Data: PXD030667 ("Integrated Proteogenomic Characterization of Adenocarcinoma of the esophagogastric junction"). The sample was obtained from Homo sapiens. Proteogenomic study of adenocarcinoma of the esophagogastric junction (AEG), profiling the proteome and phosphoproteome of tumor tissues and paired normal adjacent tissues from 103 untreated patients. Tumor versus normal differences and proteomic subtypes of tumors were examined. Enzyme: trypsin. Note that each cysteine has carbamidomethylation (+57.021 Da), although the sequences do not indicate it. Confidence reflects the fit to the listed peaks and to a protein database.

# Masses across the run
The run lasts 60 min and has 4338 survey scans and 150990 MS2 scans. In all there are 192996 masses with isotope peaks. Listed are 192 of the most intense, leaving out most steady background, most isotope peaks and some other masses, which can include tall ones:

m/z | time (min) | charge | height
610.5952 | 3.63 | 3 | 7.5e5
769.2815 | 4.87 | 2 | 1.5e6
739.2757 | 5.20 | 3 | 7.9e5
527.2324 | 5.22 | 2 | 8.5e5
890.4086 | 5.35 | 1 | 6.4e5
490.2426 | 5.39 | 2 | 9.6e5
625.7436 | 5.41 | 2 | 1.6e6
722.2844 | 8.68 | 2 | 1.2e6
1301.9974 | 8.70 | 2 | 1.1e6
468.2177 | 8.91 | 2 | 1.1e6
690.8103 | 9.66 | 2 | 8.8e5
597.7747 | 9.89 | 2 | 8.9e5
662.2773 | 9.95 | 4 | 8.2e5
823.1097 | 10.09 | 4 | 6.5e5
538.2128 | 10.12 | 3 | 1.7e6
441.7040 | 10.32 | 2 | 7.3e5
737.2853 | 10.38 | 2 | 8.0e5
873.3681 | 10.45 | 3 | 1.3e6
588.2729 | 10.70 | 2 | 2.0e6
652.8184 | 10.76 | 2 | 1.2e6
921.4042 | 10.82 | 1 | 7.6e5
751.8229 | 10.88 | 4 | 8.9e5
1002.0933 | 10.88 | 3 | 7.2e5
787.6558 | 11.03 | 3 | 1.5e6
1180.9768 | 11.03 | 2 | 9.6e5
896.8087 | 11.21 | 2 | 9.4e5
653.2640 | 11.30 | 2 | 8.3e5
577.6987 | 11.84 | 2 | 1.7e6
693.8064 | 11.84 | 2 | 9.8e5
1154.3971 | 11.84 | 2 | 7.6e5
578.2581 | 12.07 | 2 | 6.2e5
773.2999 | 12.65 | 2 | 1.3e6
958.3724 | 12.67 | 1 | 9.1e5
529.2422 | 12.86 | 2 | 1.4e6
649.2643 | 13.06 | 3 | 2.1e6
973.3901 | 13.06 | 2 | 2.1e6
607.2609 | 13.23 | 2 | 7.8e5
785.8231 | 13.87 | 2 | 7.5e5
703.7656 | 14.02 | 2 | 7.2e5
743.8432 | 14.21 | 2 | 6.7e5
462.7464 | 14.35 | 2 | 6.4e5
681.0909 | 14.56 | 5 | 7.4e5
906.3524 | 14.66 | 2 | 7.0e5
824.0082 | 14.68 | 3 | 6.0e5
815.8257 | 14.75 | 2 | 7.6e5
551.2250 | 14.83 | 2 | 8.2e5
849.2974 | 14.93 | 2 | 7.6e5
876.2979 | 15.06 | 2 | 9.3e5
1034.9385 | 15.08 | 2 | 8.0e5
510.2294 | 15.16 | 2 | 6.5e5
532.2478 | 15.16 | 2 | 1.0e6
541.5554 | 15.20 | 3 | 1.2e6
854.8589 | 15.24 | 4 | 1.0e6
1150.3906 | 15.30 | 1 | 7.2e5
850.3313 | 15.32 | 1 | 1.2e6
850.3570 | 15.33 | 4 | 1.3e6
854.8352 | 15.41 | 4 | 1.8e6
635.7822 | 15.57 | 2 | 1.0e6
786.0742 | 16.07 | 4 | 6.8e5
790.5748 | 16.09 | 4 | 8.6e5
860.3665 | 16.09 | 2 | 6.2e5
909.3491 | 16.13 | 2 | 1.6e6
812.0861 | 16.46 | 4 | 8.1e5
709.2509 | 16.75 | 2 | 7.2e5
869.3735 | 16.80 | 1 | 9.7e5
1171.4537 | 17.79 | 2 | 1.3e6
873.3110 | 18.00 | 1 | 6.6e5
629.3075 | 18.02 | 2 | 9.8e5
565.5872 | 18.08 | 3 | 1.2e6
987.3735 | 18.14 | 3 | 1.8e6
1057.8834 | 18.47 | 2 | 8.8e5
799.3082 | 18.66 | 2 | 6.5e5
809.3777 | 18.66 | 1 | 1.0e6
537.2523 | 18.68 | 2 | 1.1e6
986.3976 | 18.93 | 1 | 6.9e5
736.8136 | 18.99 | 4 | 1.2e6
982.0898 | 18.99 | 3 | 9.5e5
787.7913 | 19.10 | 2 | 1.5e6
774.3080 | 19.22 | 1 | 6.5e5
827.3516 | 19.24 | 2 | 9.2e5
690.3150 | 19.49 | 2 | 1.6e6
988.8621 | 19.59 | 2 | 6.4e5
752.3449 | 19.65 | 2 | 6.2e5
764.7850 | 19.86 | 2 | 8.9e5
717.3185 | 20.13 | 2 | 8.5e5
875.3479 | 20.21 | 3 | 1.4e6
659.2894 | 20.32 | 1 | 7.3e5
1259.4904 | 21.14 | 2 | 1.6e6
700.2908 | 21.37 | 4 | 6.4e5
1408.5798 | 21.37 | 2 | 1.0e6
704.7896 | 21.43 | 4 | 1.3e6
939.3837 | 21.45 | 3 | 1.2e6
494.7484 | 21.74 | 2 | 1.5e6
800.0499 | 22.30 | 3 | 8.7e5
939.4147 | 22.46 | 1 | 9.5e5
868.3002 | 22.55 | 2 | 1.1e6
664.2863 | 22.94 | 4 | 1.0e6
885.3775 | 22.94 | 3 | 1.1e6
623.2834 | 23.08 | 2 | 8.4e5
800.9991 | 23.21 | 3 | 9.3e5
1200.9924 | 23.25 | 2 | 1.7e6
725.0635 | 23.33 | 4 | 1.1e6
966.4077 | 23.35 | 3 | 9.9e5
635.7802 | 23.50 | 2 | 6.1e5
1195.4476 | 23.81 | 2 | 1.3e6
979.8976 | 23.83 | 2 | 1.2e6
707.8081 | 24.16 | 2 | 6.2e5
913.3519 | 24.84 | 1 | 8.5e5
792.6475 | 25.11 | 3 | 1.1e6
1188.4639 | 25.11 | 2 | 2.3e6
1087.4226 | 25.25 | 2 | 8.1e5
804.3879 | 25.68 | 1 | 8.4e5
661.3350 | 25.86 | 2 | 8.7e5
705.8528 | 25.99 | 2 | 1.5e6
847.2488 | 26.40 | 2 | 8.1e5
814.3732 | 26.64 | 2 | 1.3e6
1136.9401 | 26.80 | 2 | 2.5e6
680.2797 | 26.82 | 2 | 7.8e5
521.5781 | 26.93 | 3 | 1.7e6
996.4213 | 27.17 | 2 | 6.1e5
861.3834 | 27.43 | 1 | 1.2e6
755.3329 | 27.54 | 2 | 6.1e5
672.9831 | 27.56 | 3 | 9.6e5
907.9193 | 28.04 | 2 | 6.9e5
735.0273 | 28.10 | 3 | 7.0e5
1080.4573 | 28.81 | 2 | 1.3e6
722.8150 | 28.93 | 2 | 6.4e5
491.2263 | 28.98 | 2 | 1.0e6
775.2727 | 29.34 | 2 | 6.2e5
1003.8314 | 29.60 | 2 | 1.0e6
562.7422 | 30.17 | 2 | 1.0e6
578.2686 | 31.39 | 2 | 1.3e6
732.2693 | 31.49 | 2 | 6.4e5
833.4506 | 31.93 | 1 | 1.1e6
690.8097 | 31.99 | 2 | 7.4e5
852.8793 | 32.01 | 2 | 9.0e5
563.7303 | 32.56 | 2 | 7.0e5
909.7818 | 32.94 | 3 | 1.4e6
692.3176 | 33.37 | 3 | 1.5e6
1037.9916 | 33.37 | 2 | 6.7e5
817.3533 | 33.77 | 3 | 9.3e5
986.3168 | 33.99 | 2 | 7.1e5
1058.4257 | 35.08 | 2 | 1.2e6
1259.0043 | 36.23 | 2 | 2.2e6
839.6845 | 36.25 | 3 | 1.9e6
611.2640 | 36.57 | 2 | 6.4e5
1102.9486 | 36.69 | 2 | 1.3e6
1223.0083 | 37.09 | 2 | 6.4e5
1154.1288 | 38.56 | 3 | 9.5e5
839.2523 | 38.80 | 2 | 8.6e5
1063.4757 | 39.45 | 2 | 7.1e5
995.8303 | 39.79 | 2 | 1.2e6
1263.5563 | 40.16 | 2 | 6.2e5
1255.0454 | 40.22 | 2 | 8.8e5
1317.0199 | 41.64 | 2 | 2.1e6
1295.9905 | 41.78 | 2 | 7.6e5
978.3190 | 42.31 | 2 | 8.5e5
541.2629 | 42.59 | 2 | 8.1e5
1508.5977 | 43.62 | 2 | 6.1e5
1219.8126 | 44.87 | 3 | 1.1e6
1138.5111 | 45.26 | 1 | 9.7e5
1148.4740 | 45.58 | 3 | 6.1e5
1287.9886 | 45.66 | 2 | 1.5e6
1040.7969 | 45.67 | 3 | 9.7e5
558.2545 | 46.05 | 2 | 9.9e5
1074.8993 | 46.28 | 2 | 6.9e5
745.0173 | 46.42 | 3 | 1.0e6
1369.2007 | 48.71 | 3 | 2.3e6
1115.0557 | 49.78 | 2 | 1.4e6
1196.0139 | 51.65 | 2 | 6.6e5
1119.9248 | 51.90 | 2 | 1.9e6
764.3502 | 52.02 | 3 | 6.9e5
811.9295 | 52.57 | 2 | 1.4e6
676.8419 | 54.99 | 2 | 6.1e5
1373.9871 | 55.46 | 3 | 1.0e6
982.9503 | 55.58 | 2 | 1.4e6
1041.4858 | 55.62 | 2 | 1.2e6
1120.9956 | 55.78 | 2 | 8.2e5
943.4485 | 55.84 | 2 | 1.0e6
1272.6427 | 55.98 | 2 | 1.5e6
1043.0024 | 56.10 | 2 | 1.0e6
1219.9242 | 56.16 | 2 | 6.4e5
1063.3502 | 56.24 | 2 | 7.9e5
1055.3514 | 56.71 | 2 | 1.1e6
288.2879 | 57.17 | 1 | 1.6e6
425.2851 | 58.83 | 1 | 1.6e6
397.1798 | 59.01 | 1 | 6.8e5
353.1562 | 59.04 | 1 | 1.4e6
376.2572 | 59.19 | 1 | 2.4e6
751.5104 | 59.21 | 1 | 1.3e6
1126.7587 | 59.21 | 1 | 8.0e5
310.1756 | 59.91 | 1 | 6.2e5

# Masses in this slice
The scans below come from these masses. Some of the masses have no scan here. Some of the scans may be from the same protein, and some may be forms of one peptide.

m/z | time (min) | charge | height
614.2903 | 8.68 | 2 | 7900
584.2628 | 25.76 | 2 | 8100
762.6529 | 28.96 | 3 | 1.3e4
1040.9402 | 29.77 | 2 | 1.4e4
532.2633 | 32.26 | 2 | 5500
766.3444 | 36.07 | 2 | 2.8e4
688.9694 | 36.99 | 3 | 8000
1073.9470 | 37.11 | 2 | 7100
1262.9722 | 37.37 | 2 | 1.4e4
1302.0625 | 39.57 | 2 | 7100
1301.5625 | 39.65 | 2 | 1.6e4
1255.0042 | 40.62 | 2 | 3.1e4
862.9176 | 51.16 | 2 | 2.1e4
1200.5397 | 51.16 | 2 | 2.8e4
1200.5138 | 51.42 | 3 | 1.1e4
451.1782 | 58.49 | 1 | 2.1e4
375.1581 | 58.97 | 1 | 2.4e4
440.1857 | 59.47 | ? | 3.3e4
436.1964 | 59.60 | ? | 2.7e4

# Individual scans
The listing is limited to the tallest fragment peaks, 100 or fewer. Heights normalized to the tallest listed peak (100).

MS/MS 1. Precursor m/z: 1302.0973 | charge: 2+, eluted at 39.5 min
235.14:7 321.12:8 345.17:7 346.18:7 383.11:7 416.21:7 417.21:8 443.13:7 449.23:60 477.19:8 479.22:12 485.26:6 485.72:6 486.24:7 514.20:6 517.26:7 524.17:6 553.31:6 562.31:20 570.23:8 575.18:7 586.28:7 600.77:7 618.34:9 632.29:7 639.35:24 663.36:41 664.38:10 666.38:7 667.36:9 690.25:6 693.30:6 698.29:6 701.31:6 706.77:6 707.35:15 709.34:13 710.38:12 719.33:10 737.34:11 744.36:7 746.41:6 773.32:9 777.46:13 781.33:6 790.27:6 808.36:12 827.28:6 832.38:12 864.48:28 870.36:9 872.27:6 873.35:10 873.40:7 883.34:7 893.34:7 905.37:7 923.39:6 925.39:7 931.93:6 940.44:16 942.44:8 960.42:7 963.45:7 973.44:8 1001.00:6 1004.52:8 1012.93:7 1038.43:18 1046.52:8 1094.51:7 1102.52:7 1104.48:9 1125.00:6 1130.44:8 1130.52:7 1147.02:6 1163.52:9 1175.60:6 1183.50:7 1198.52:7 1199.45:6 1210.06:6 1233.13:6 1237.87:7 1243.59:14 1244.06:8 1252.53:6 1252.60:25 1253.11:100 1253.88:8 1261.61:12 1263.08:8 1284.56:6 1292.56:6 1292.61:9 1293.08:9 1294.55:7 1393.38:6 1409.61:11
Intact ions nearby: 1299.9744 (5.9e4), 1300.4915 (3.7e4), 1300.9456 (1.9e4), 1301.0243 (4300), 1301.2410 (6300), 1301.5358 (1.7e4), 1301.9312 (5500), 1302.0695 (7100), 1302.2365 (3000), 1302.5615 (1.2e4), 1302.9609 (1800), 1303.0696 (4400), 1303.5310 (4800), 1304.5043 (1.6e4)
Explained peaks:
- 449.23: y4
- 562.31: y5
- 663.36: y6
- 737.34: b6
- 808.36: b7
- 923.39: b8
- 1038.43: b9
- 1409.61: b12
- 870.36: b15²⁺
- 345.17: y3-NH3
- 1175.60: y11-H2O
- 553.31: b5-NH3
- 639.35: b6-H3PO4
- 719.33: b6-H2O
- 710.38: b7-H3PO4
- 940.44: b9-H3PO4
- 1198.52: b11-H3PO4
- 905.37: b16-NH3²⁺
- 709.34: a6
- 1252.60: precursor-H3PO4²⁺
- 1292.61: precursor-H2O²⁺
- 1293.08: precursor-NH3²⁺
- 1253.11: precursor-H3PO4²⁺ M+1
Interpretation: VLSRNS(+79.97)ADDEELTNDSLTLSQSK with an M+1 precursor - possible, 45% / VLS(+79.97)RNSADDEELTNDSLTLSQSK with an M+1 precursor - possible, 45%
The site of the modification is ambiguous.

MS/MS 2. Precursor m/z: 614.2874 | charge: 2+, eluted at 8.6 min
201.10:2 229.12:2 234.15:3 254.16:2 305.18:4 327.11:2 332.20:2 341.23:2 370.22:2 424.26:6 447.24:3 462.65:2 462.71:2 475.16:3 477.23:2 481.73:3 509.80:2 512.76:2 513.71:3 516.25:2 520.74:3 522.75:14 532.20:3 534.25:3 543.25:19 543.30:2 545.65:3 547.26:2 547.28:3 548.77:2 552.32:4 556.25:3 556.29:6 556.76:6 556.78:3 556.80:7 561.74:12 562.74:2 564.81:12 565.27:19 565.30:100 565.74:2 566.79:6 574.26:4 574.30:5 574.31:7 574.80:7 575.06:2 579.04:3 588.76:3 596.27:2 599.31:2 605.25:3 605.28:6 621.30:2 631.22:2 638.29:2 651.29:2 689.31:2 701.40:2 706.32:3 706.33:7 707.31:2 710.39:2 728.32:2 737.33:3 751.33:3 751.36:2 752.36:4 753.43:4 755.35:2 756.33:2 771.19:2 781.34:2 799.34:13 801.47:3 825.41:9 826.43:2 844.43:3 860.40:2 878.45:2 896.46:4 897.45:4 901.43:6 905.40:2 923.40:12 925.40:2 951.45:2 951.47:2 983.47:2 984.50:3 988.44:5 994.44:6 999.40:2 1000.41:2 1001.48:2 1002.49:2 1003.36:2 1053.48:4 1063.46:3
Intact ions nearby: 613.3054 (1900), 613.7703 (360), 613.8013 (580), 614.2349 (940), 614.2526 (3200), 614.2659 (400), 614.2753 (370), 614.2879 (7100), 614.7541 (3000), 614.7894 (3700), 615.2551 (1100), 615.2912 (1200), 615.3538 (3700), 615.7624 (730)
Explained peaks:
- 234.15: y2
- 305.18: y3
- 477.23: y5
- 706.33: y7
- 341.23: b3
- 751.36: b6
- 923.40: b8
- 994.44: b9
- 689.31: y7-NH3
- 860.40: y9-H3PO4
- 424.26: b4-H3PO4
- 552.32: b5-H3PO4
- 710.39: b7-H3PO4
- 825.41: b8-H3PO4
- 905.40: b8-H2O
- 896.46: b9-H3PO4
- 1063.46: b10-H2O
- 565.30: precursor-H3PO4²⁺
- 605.28: precursor-H2O²⁺
Interpretation: IRAT(+79.97)QTGDASK - confident, 99%

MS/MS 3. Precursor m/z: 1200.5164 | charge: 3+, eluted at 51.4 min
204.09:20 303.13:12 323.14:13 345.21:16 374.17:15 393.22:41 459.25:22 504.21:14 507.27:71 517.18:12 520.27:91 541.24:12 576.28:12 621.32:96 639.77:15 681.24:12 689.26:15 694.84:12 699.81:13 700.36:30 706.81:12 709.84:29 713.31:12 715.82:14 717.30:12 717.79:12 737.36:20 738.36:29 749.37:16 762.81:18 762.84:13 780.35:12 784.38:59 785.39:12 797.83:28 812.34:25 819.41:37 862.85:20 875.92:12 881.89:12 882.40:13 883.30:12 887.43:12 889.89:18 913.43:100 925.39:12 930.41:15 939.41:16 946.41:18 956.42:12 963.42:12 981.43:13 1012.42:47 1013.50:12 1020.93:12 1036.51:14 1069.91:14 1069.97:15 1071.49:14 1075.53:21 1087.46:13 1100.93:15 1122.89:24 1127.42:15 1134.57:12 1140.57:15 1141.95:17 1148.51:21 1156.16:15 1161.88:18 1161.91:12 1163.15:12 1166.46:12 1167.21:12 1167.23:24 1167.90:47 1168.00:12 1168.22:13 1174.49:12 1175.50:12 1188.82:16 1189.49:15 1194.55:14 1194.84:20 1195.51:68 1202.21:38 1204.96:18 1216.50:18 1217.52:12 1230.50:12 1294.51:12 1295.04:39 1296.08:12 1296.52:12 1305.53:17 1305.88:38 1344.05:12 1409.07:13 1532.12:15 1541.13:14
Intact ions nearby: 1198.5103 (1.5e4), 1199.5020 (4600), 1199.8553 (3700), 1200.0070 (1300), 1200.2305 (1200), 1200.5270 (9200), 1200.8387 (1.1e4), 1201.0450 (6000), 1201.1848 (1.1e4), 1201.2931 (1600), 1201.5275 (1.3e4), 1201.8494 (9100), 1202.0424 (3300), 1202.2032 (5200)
Explained peaks:
- 520.27: y4
- 621.32: y5
- 784.38: y6
- 913.43: y7
- 1140.57: y9
- 393.22: b4
- 507.27: b5
- 819.41: b9
- 1087.46: b11
- 1216.50: b12
- 1012.42: b19²⁺
- 1069.91: b20²⁺
- 1230.50: b23²⁺
- 1294.51: b24²⁺
- 1344.05: b25²⁺
- 780.35: y13-NH3²⁺
- 930.41: y16-NH3²⁺
- 639.77: b13-H3PO4²⁺
- 713.31: b14-H3PO4²⁺
- 762.84: b15-H3PO4²⁺
- 963.42: b19-H3PO4²⁺
- 1020.93: b20-H3PO4²⁺
- 1532.12: b28-NH3²⁺
- 1194.84: precursor-NH3³⁺
- 374.17: PFE internal
Interpretation: AHIANPSGAS(+79.97)TECFVTDNADGTYQVEYTPFEK - likely, 75% / AHIANPSGAST(+79.97)ECFVTDNADGTYQVEYTPFEK - unlikely, 15% / AHIANPS(+79.97)GASTECFVTDNADGTYQVEYTPFEK - unlikely, 10%
The site of the modification is ambiguous.

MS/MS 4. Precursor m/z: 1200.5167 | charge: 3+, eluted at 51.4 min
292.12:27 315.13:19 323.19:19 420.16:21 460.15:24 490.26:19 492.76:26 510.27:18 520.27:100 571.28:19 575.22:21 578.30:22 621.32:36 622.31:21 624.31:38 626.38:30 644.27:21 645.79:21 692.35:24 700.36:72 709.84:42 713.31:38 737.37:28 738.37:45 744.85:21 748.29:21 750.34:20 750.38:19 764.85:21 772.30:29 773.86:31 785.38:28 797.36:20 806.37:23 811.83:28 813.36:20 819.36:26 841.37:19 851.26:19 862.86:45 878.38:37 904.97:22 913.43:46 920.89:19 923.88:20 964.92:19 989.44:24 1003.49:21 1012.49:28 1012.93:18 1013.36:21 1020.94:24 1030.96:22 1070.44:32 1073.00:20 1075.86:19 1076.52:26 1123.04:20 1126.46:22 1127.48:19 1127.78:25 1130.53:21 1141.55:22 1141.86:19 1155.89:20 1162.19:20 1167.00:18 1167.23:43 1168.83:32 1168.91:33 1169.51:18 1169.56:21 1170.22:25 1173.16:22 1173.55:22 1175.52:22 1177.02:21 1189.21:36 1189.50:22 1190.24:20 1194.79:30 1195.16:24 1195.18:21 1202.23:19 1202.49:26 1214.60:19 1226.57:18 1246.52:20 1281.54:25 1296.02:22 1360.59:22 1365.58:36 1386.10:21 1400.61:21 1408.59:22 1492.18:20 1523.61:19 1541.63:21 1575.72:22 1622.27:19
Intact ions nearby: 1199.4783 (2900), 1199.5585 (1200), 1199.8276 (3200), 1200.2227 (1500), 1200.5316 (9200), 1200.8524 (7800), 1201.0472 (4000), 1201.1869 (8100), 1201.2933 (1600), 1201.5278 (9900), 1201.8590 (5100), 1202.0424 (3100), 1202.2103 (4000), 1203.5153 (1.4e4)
Explained peaks:
- 520.27: y4
- 621.32: y5
- 913.43: y7
- 1012.49: y8
- 989.44: y17²⁺
- 1523.61: b14
- 811.83: b15²⁺
- 1408.59: b26²⁺
- 1070.44: b11-NH3
- 713.31: b14-H3PO4²⁺
- 813.36: b16-H3PO4²⁺
- 1020.94: b20-H3PO4²⁺
Interpretation: AHIANPS(+79.97)GASTECFVTDNADGTYQVEYTPFEK - possible, 50% / AHIANPSGAS(+79.97)TECFVTDNADGTYQVEYTPFEK - unlikely, 25% / AHIANPSGAST(+79.97)ECFVTDNADGTYQVEYTPFEK - unlikely, 5%
The site of the modification is ambiguous.

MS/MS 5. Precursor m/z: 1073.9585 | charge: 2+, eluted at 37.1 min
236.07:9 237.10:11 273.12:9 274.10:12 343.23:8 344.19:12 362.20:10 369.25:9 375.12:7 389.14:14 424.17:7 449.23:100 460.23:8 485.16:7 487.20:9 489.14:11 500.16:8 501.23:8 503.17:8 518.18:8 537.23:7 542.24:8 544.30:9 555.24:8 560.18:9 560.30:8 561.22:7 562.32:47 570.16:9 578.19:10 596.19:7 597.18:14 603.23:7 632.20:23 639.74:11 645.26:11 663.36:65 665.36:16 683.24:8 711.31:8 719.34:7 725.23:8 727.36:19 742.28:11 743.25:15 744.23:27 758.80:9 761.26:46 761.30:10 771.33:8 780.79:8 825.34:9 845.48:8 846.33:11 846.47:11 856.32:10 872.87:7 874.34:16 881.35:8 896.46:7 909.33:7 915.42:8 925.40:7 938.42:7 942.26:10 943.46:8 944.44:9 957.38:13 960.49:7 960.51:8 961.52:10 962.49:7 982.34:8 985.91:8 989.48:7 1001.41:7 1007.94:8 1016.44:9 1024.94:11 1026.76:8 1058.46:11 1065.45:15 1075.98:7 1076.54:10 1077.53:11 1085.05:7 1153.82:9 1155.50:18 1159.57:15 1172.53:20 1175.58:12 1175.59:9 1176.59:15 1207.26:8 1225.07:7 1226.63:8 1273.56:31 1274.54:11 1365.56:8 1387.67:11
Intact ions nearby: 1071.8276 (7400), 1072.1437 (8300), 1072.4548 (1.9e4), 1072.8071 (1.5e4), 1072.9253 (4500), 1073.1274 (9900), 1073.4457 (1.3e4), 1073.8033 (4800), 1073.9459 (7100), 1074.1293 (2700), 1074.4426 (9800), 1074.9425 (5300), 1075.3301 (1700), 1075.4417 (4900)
Explained peaks:
- 362.20: y3
- 449.23: y4
- 562.32: y5
- 663.36: y6
- 943.46: y8
- 1058.46: y9
- 1172.53: y10
- 1273.56: y11
- 273.12: b3
- 503.17: b5
- 761.26: b7
- 874.34: b8
- 544.30: y5-H2O
- 845.48: y8-H3PO4
- 960.51: y9-H3PO4
- 1155.50: y10-NH3
- 1175.59: y11-H3PO4
- 1007.94: y18-H2O²⁺
- 485.16: b5-H2O
- 743.25: b7-H2O
- 744.23: b7-NH3
- 856.32: b8-H2O
- 957.38: b9-H2O
- 1065.45: precursor-NH3²⁺
- 274.10: SAD internal
- 487.20: DEEL internal
Interpretation: NSADDEELTNDS(+79.97)LTLSQSK - confident, 98%

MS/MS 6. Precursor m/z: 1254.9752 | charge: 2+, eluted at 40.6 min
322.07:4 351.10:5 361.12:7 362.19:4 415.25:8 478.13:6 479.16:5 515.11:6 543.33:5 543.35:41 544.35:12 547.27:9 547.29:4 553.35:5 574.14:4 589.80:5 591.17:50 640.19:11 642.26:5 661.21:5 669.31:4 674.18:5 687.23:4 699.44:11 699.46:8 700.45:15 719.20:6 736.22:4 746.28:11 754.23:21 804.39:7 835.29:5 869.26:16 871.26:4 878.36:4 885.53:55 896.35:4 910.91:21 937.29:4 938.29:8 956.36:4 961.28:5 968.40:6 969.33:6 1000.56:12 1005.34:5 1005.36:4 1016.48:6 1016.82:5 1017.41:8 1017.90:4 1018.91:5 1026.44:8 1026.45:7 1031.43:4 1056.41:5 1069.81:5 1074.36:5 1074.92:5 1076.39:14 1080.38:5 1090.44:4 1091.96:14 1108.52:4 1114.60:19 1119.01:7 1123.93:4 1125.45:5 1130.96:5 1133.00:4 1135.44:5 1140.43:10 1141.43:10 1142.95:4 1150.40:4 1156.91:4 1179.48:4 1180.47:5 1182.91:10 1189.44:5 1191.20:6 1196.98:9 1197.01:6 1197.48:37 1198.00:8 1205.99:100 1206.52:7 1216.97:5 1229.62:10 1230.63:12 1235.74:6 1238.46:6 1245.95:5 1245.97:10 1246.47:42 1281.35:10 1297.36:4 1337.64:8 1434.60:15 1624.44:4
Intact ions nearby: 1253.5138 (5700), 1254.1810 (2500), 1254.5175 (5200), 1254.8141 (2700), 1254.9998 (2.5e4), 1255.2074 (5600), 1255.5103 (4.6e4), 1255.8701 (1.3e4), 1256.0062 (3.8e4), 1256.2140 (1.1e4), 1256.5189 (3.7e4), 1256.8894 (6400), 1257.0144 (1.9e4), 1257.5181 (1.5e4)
Explained peaks:
- 543.35: y5
- 699.44: y6
- 885.53: y7
- 1000.56: y8
- 1114.60: y9
- 1229.62: y10
- 878.36: y14²⁺
- 1017.41: y16²⁺
- 1074.92: y17²⁺
- 1140.43: y18²⁺
- 361.12: b3
- 591.17: b5
- 754.23: b6
- 869.26: b7
- 1624.44: b13
- 910.91: y15-H3PO4²⁺
- 968.40: y16-H3PO4²⁺
- 1189.44: y19-NH3²⁺
- 574.14: b5-NH3
- 736.22: b6-H2O
- 938.29: b8-H3PO4
- 1297.36: b11-H3PO4
- 1074.36: b17-NH3²⁺
- 1205.99: precursor-H3PO4²⁺
- 1245.97: precursor-H2O²⁺
- 1246.47: precursor-NH3²⁺
Interpretation: NDMDDYDS(+79.97)EDDNDWRPTVVK - confident, 99%

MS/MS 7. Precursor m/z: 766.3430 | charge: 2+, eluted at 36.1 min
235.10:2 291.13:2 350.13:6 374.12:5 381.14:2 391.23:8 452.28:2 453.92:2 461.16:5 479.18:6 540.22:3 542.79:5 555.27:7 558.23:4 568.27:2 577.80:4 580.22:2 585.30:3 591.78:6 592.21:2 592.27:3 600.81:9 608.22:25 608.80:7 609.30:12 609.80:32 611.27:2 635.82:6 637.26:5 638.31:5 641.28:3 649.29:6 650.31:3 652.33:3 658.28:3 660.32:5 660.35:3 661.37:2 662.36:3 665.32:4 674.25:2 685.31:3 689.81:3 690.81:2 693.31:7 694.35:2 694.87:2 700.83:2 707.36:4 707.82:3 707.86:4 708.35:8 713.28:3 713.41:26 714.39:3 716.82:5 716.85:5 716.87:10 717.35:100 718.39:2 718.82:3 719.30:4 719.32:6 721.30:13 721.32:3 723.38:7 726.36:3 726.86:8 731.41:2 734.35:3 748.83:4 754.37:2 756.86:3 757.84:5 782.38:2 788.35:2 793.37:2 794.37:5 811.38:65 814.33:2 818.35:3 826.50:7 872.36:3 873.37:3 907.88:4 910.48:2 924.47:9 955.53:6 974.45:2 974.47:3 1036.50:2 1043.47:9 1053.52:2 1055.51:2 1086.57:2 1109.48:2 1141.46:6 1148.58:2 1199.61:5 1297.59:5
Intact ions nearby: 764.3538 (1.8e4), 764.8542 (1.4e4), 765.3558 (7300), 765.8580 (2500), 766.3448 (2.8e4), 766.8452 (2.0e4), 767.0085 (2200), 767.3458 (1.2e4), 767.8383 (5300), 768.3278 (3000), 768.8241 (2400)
Explained peaks:
- 391.23: y3
- 558.23: y4
- 811.38: y6
- 924.47: y7
- 1053.52: y8
- 591.78: y9²⁺
- 1297.59: y10
- 649.29: y10²⁺
- 235.10: b2
- 350.13: b3
- 479.18: b4
- 608.22: b5
- 721.30: b6
- 818.35: b7
- 974.47: b8
- 1141.46: b9
- 540.22: y4-H2O
- 713.41: y6-H3PO4
- 793.37: y6-H2O
- 794.37: y6-NH3
- 826.50: y7-H3PO4
- 955.53: y8-H3PO4
- 1036.50: y8-NH3
- 542.79: y9-H3PO4²⁺
- 1199.61: y10-H3PO4
- 635.82: y11-H3PO4²⁺
- 461.16: b4-H2O
- 1043.47: b9-H3PO4
- 693.31: a6
- 717.35: precursor-H3PO4²⁺
- 757.84: precursor-NH3²⁺
- 374.12: DEE internal
Interpretation: YADEEIPRS(+79.97)PFK - confident, 99%

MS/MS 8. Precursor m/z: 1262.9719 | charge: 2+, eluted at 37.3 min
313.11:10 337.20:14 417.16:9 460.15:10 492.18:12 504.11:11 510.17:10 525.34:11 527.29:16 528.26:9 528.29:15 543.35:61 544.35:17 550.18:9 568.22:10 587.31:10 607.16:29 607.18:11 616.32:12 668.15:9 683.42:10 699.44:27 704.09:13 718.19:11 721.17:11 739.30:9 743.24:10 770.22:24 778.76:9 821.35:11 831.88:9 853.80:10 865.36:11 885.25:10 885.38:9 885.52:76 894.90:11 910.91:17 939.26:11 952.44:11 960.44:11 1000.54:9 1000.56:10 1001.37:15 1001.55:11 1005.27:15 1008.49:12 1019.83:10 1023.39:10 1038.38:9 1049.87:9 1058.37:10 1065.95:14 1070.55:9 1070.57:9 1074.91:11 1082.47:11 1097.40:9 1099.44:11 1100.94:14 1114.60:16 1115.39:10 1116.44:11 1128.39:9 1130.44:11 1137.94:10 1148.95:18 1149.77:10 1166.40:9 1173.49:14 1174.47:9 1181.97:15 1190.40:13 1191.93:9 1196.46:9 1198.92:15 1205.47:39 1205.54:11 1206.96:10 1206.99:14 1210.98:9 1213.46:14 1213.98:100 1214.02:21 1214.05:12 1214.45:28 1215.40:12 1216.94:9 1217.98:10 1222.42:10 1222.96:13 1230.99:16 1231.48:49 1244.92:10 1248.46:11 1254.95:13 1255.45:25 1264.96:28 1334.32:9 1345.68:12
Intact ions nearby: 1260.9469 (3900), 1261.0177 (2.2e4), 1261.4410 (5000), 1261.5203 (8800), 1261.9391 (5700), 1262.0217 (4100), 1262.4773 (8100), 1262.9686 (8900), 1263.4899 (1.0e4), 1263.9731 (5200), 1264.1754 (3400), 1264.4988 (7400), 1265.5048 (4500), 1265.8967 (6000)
Against scan 6, the neutral mass is about 15.99 Da heavier. Shared peaks include scan 6's y5, y6, y7, y8, y9 and y17²⁺. Shifted by that mass: scan 6's b5 to 607.16, b6 to 770.22, b7 to 885.25.
Explained peaks:
- 543.35: y5
- 699.44: y6
- 885.52: y7
- 1000.56: y8
- 1114.60: y9
- 1074.91: y17²⁺
- 607.16: b5
- 770.22: b6
- 885.25: b7
- 525.34: y5-H2O
- 910.91: y15-H3PO4²⁺
- 1099.44: y18-H3PO4²⁺
- 1213.98: precursor-H3PO4²⁺
Interpretation: NDM(+15.99)DDYDS(+79.97)EDDNDWRPTVVK - confident, 99%

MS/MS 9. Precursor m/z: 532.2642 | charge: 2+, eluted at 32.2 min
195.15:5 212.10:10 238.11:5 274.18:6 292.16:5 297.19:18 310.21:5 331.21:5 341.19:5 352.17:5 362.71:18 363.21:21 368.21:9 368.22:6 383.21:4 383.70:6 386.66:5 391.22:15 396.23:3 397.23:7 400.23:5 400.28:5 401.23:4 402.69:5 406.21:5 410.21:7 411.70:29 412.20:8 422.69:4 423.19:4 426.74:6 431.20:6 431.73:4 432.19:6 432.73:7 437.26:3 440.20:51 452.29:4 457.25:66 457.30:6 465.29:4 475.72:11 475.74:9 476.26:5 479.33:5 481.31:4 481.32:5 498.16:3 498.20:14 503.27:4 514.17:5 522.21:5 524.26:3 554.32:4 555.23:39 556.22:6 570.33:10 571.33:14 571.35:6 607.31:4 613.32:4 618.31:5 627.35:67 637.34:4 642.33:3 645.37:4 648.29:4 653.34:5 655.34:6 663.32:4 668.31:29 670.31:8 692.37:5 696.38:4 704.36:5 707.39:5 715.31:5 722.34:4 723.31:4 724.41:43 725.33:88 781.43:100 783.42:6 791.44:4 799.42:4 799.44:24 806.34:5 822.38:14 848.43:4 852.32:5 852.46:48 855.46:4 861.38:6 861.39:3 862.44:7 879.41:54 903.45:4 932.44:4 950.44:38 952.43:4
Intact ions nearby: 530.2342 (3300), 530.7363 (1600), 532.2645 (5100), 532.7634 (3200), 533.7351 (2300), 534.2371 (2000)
Explained peaks:
- 274.18: y2
- 331.21: y3
- 498.20: y4
- 555.23: y5
- 668.31: y6
- 725.33: y7
- 822.38: y8
- 411.70: y8²⁺
- 879.41: y9
- 440.20: y9²⁺
- 950.44: y10
- 475.72: y10²⁺
- 396.23: b5
- 400.23: y4-H3PO4
- 457.25: y5-H3PO4
- 570.33: y6-H3PO4
- 627.35: y7-H3PO4
- 724.41: y8-H3PO4
- 362.71: y8-H3PO4²⁺
- 402.69: y8-H2O²⁺
- 781.43: y9-H3PO4
- 861.39: y9-H2O
- 391.22: y9-H3PO4²⁺
- 431.20: y9-H2O²⁺
- 852.46: y10-H3PO4
- 932.44: y10-H2O
- 426.74: y10-H3PO4²⁺
- 715.31: b8-H2O
- 692.37: b9-H3PO4
- 791.44: b10-H3PO4
- 368.22: a5
- 212.10: GPG internal
Interpretation: IAGPGLGS(+79.97)GVR - confident, 99%

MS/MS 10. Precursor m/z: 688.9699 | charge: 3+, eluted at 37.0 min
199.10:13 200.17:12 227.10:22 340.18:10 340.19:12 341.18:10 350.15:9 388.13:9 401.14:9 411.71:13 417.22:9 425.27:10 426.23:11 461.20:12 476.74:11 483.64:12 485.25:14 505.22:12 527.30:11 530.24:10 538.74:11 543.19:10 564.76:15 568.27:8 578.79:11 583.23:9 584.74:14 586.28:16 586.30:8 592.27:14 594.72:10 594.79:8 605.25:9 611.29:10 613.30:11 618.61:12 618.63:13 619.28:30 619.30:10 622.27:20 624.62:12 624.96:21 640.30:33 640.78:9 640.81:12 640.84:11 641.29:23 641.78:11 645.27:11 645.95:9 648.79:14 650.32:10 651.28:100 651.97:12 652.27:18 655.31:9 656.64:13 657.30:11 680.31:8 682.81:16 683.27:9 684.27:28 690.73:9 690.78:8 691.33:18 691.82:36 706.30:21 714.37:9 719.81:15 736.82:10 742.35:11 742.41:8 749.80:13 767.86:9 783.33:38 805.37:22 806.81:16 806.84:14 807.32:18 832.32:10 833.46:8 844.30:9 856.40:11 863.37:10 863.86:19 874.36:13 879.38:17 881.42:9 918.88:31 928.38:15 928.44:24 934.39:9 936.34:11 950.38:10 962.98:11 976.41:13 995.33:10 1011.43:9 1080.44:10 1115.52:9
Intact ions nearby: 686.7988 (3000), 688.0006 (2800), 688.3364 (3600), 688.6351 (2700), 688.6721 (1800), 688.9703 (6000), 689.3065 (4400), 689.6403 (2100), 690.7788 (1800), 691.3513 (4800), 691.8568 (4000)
Explained peaks:
- 583.23: y5
- 684.27: y6
- 783.33: y7
- 605.25: y11²⁺
- 706.30: y13²⁺
- 749.80: y14²⁺
- 806.84: y15²⁺
- 863.37: y16²⁺
- 976.41: y18²⁺
- 651.28: y18³⁺
- 340.18: b3
- 856.40: b8
- 641.78: b12²⁺
- 691.33: b13²⁺
- 485.25: y5-H3PO4
- 586.30: y6-H3PO4
- 411.71: y8-H3PO4²⁺
- 657.30: y13-H3PO4²⁺
- 918.88: y17-H2O²⁺
- 682.81: b13-NH3²⁺
Interpretation: IPEINSSDMSAHVTS(+79.97)PSGR - possible, 55% / IPEINSSDMSAHVTSPS(+79.97)GR - possible, 45%
The site of the modification is ambiguous.

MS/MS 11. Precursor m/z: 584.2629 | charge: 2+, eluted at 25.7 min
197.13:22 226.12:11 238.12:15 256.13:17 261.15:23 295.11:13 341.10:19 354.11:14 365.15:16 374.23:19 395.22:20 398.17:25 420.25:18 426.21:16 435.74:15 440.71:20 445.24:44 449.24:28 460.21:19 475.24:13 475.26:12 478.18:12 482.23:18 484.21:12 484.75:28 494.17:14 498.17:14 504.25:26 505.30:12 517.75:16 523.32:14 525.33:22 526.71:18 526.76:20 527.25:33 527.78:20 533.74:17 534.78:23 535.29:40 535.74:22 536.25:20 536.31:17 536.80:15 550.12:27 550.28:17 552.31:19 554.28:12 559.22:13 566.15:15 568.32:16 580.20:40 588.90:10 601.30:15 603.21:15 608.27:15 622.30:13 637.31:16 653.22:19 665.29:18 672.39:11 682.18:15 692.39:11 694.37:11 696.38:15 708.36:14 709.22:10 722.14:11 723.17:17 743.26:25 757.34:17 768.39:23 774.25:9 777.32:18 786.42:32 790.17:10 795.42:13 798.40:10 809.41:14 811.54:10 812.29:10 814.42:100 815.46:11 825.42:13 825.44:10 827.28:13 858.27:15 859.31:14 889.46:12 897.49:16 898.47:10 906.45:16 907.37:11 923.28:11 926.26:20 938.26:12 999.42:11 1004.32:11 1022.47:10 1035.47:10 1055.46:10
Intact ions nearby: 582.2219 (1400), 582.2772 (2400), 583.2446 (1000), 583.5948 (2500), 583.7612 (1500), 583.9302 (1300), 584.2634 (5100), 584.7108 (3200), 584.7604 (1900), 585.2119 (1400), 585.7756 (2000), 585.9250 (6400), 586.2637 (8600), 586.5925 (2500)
Explained peaks:
- 261.15: y2
- 475.26: y4
- 814.42: y7
- 533.74: y9²⁺
- 354.11: b3
- 580.20: b5
- 907.37: b8
- 449.24: y8-H3PO4²⁺
- 484.75: y9-H3PO4²⁺
- 256.13: b3-H3PO4
- 482.23: b5-H3PO4
- 694.37: b7-H3PO4
- 809.41: b8-H3PO4
- 535.29: precursor-H3PO4²⁺
- 554.28: PEIVD internal
Interpretation: TAT(+79.97)PEIVDNK - probable, 85% / T(+79.97)ATPEIVDNK - unlikely, 10%
The site of the modification is ambiguous.

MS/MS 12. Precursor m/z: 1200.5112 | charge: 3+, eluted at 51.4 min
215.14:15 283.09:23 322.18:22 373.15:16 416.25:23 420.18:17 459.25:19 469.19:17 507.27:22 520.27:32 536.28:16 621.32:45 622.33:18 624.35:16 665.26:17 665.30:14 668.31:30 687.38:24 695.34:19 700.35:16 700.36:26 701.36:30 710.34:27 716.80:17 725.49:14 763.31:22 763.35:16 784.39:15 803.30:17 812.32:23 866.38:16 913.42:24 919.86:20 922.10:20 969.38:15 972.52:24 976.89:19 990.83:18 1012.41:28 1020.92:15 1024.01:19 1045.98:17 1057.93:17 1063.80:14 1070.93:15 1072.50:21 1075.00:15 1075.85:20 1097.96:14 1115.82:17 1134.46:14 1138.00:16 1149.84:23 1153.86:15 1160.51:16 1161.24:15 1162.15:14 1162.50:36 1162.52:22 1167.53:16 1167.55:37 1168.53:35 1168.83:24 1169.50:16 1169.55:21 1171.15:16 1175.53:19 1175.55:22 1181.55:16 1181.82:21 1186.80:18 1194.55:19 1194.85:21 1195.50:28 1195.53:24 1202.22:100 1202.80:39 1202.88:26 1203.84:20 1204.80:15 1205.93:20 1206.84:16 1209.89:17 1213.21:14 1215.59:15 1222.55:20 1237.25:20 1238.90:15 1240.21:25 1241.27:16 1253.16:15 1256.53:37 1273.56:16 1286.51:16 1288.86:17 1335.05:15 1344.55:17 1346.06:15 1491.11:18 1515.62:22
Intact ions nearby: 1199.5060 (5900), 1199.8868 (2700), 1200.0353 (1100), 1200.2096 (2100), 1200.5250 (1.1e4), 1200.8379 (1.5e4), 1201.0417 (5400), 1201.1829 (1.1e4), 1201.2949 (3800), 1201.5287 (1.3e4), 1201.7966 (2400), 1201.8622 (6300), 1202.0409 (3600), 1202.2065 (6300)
Explained peaks:
- 520.27: y4
- 621.32: y5
- 913.42: y7
- 919.86: b17²⁺
- 976.89: b18²⁺
- 1012.41: b19²⁺
- 969.38: b10-NH3
- 1020.92: b20-H3PO4²⁺
- 1335.05: b25-H2O²⁺
Interpretation: AHIANPS(+79.97)GASTECFVTDNADGTYQVEYTPFEK - unlikely, 35% / AHIANPSGAS(+79.97)TECFVTDNADGTYQVEYTPFEK - unlikely, 30% / AHIANPSGAST(+79.97)ECFVTDNADGTYQVEYTPFEK - unlikely, 10%
The site of the modification is ambiguous.

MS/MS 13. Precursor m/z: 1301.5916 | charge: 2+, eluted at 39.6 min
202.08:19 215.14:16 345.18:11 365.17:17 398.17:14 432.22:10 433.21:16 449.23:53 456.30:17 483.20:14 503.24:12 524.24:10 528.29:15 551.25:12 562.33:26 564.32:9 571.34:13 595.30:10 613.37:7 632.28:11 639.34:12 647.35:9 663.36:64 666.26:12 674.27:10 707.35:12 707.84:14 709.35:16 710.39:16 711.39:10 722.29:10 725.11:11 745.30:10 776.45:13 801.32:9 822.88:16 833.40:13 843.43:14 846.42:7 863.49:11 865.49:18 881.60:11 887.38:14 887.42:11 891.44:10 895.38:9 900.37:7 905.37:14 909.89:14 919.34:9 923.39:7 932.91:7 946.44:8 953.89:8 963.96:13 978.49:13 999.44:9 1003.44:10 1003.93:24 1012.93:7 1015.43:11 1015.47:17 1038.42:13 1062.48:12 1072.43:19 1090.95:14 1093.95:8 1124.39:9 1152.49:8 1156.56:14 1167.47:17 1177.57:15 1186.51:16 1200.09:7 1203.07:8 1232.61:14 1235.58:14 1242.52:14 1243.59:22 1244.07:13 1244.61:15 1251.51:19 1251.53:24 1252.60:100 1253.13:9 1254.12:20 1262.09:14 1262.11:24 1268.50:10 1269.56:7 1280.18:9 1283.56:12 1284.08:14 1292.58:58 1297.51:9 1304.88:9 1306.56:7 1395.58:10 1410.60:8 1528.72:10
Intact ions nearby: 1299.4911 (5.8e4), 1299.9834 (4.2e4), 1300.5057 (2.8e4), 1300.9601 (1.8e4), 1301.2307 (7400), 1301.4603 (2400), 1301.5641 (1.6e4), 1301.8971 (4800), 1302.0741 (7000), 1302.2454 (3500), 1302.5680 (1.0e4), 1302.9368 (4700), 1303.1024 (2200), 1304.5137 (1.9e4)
Against scan 5, this peptide measures about 455.27 Da heavier. The peaks in common include scan 5's y4, y5 and y6.
Explained peaks:
- 449.23: y4
- 562.33: y5
- 663.36: y6
- 776.45: y7
- 863.49: y8
- 978.49: y9
- 456.30: b4
- 923.39: b8
- 1038.42: b9
- 1167.47: b10
- 345.18: y3-NH3
- 1186.51: y21-H2O²⁺
- 1203.07: y22-H3PO4²⁺
- 710.39: b7-H3PO4
- 905.37: b16-NH3²⁺
- 1252.60: precursor-H3PO4²⁺
- 1292.58: precursor-H2O²⁺
Interpretation: VLSRNS(+79.97)ADDEELTNDSLTLSQSK - likely, 65% / VLS(+79.97)RNSADDEELTNDSLTLSQSK - unlikely, 30%
The site of the modification is ambiguous.

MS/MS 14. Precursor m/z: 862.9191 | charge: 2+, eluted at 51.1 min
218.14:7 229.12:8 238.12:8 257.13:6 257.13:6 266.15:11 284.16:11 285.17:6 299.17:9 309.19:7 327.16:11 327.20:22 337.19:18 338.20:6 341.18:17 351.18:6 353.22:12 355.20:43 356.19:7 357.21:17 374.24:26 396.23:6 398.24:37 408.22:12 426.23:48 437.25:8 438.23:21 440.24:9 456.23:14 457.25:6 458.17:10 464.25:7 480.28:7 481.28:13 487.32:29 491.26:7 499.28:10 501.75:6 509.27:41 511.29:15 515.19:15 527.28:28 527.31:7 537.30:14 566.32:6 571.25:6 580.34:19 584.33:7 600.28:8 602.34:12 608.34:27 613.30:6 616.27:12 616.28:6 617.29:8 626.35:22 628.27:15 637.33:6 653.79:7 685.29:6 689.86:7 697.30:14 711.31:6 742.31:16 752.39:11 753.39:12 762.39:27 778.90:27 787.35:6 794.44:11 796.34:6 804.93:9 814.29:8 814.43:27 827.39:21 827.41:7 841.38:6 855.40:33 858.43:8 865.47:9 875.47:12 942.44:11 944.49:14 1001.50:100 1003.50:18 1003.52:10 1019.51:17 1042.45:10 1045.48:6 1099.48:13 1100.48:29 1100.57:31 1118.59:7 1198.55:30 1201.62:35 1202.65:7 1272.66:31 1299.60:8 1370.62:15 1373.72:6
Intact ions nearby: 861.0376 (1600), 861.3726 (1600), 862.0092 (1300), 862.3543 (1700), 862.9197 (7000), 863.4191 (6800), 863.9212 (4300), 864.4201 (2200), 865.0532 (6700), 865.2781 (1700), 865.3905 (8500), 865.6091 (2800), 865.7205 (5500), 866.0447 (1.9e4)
Explained peaks:
- 374.24: y3
- 487.32: y4
- 602.34: y5
- 762.39: y6
- 875.47: y7
- 1042.45: y8
- 1099.48: y9
- 1198.55: y10
- 1299.60: y11
- 1370.62: y12
- 827.39: y15²⁺
- 355.20: b4
- 426.23: b5
- 527.28: b6
- 626.35: b7
- 357.21: y3-NH3
- 584.33: y5-H2O
- 858.43: y7-NH3
- 944.49: y8-H3PO4
- 1001.50: y9-H3PO4
- 1100.57: y10-H3PO4
- 1201.62: y11-H3PO4
- 1272.66: y12-H3PO4
- 238.12: b3-H2O
- 337.19: b4-H2O
- 408.22: b5-H2O
- 509.27: b6-H2O
- 608.34: b7-H2O
- 752.39: b9-H3PO4
- 865.47: b10-H3PO4
- 398.24: a5
- 499.28: a6
- 229.12: DL internal
- 266.15: PSV-H2O internal
- 284.16: PSV internal
Interpretation: APSVATVGS(+79.97)ICDLNLK - confident, 99%

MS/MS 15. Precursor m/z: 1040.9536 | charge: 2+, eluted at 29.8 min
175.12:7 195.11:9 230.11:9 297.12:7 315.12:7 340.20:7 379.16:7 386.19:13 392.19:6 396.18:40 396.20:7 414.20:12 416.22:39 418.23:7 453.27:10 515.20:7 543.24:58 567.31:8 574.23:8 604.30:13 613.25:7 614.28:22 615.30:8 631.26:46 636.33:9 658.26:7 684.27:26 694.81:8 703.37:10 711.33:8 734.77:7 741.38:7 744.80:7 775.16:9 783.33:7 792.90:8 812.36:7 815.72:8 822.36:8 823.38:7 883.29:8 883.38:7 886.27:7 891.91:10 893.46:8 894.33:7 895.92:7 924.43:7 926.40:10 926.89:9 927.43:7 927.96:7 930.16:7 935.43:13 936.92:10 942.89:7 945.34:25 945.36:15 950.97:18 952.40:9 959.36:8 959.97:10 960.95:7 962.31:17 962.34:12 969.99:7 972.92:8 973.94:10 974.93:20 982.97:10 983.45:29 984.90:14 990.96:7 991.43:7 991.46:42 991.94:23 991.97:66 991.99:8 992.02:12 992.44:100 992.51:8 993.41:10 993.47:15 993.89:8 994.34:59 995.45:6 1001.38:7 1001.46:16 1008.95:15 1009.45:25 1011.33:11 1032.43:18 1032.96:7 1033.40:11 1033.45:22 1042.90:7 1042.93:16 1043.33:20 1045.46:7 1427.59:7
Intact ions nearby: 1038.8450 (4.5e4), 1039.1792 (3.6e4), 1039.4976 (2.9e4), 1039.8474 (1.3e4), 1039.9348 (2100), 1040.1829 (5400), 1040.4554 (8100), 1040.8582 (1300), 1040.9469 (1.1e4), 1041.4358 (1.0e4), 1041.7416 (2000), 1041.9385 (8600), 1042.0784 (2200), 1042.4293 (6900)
Explained peaks:
- 175.12: y1
- 416.22: y4
- 684.27: y6
- 783.33: y7
- 991.43: y9
- 613.25: y11²⁺
- 1427.59: y13
- 453.27: b4
- 567.31: b5
- 741.38: b7
- 893.46: y9-H3PO4
- 822.36: y16-H3PO4²⁺
- 926.89: y17-H2O²⁺
- 935.43: y18-H3PO4²⁺
- 636.33: b6-H2O
- 945.36: b18-NH3²⁺
- 991.97: precursor-H3PO4²⁺
- 1008.95: precursor-CH4SO²⁺
- 1032.43: precursor-NH3²⁺
- 1009.45: precursor-CH4SO²⁺ M+1
Interpretation: IPEINSSDM(+15.99)SAHVTS(+79.97)PSGR - likely, 80% / IPEINSSDM(+15.99)S(+79.97)AHVTSPSGR - unlikely, 10%
The site of the modification is ambiguous.

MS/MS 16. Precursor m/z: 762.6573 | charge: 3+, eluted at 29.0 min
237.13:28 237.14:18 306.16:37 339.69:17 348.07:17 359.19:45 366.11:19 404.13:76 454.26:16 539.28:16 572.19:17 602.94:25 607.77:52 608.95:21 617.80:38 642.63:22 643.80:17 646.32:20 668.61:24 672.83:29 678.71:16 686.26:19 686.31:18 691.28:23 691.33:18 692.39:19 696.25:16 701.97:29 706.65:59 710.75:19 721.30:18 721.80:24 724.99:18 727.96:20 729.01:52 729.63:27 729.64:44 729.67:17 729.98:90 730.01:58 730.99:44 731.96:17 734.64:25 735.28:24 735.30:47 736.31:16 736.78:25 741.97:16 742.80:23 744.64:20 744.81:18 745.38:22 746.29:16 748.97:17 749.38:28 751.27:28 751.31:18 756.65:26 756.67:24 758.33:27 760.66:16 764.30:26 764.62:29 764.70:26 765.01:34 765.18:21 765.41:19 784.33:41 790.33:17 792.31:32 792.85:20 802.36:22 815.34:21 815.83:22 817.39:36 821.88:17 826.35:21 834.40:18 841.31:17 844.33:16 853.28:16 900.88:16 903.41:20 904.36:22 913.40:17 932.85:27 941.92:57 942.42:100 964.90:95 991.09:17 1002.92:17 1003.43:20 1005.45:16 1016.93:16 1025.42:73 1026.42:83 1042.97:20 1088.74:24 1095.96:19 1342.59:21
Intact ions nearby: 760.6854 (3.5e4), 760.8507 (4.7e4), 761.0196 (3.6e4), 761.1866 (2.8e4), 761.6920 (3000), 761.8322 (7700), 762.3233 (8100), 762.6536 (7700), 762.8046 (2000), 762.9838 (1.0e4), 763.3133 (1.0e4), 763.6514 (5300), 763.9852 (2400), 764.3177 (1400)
Explained peaks:
- 359.19: y3
- 817.39: y7
- 1342.59: y11
- 941.92: y17²⁺
- 1025.42: y18²⁺
- 729.64: y19³⁺
- 404.13: b3
- 815.34: b8
- 735.30: b13²⁺
- 306.16: b3-H3PO4
- 686.31: b13-H3PO4²⁺
- 730.01: precursor-H3PO4³⁺
- 756.65: precursor-H2O³⁺
- 729.98: y19³⁺ M+1
- 942.42: y17²⁺ M+1
Interpretation: VHS(+79.97)PSGAVEECHVSELEPDK - probable, 90%

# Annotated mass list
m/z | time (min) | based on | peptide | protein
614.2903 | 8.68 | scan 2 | IRAT(+79.97)QTGDASK | FLNB
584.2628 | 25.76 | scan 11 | TAT(+79.97)PEIVDNK (site uncertain) | FLNB
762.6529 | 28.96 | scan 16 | VHS(+79.97)PSGAVEECHVSELEPDK | FLNB
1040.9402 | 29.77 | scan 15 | IPEINSSDM(+15.99)SAHVTS(+79.97)PSGR (site uncertain) | FLNB
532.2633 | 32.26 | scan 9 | IAGPGLGS(+79.97)GVR | FLNB
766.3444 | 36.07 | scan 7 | YADEEIPRS(+79.97)PFK | FLNB
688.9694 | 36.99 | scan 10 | IPEINSSDMSAHVTS(+79.97)PSGR (site uncertain) | FLNB
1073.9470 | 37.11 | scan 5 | NSADDEELTNDS(+79.97)LTLSQSK | PHF14
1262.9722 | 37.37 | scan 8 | NDM(+15.99)DDYDS(+79.97)EDDNDWRPTVVK | PHF14
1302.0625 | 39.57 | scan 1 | VLSRNS(+79.97)ADDEELTNDSLTLSQSK with an M+1 precursor (site uncertain) | PHF14
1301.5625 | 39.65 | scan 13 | VLSRNS(+79.97)ADDEELTNDSLTLSQSK (site uncertain) | PHF14
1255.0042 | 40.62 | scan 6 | NDMDDYDS(+79.97)EDDNDWRPTVVK | PHF14
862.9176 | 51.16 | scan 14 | APSVATVGS(+79.97)ICDLNLK | FLNB
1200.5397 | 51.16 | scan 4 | AHIANPS(+79.97)GASTECFVTDNADGTYQVEYTPFEK (site uncertain) | FLNB
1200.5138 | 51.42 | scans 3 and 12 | AHIANPSGAS(+79.97)TECFVTDNADGTYQVEYTPFEK (site uncertain) | FLNB
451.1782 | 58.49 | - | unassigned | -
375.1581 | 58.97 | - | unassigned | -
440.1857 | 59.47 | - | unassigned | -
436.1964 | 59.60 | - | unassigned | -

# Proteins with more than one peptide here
- Scans 1, 5, 6, 8 and 13: 3 peptides of PHD finger protein 14 (PHF14, O94880). These scans cover residues 201-220 and 275-297 of its 948 residues.
- Scans 2, 3, 4, 7, 9, 10, 11, 14, 15 and 16: 8 peptides of Filamin-B (FLNB, O75369). These scans cover residues 1268-1299, 1426-1436, 1497-1508, 1606-1616, 1771-1780, 2105-2139 and 2323-2342 of its 2602 residues. Scan 12 may belong here too.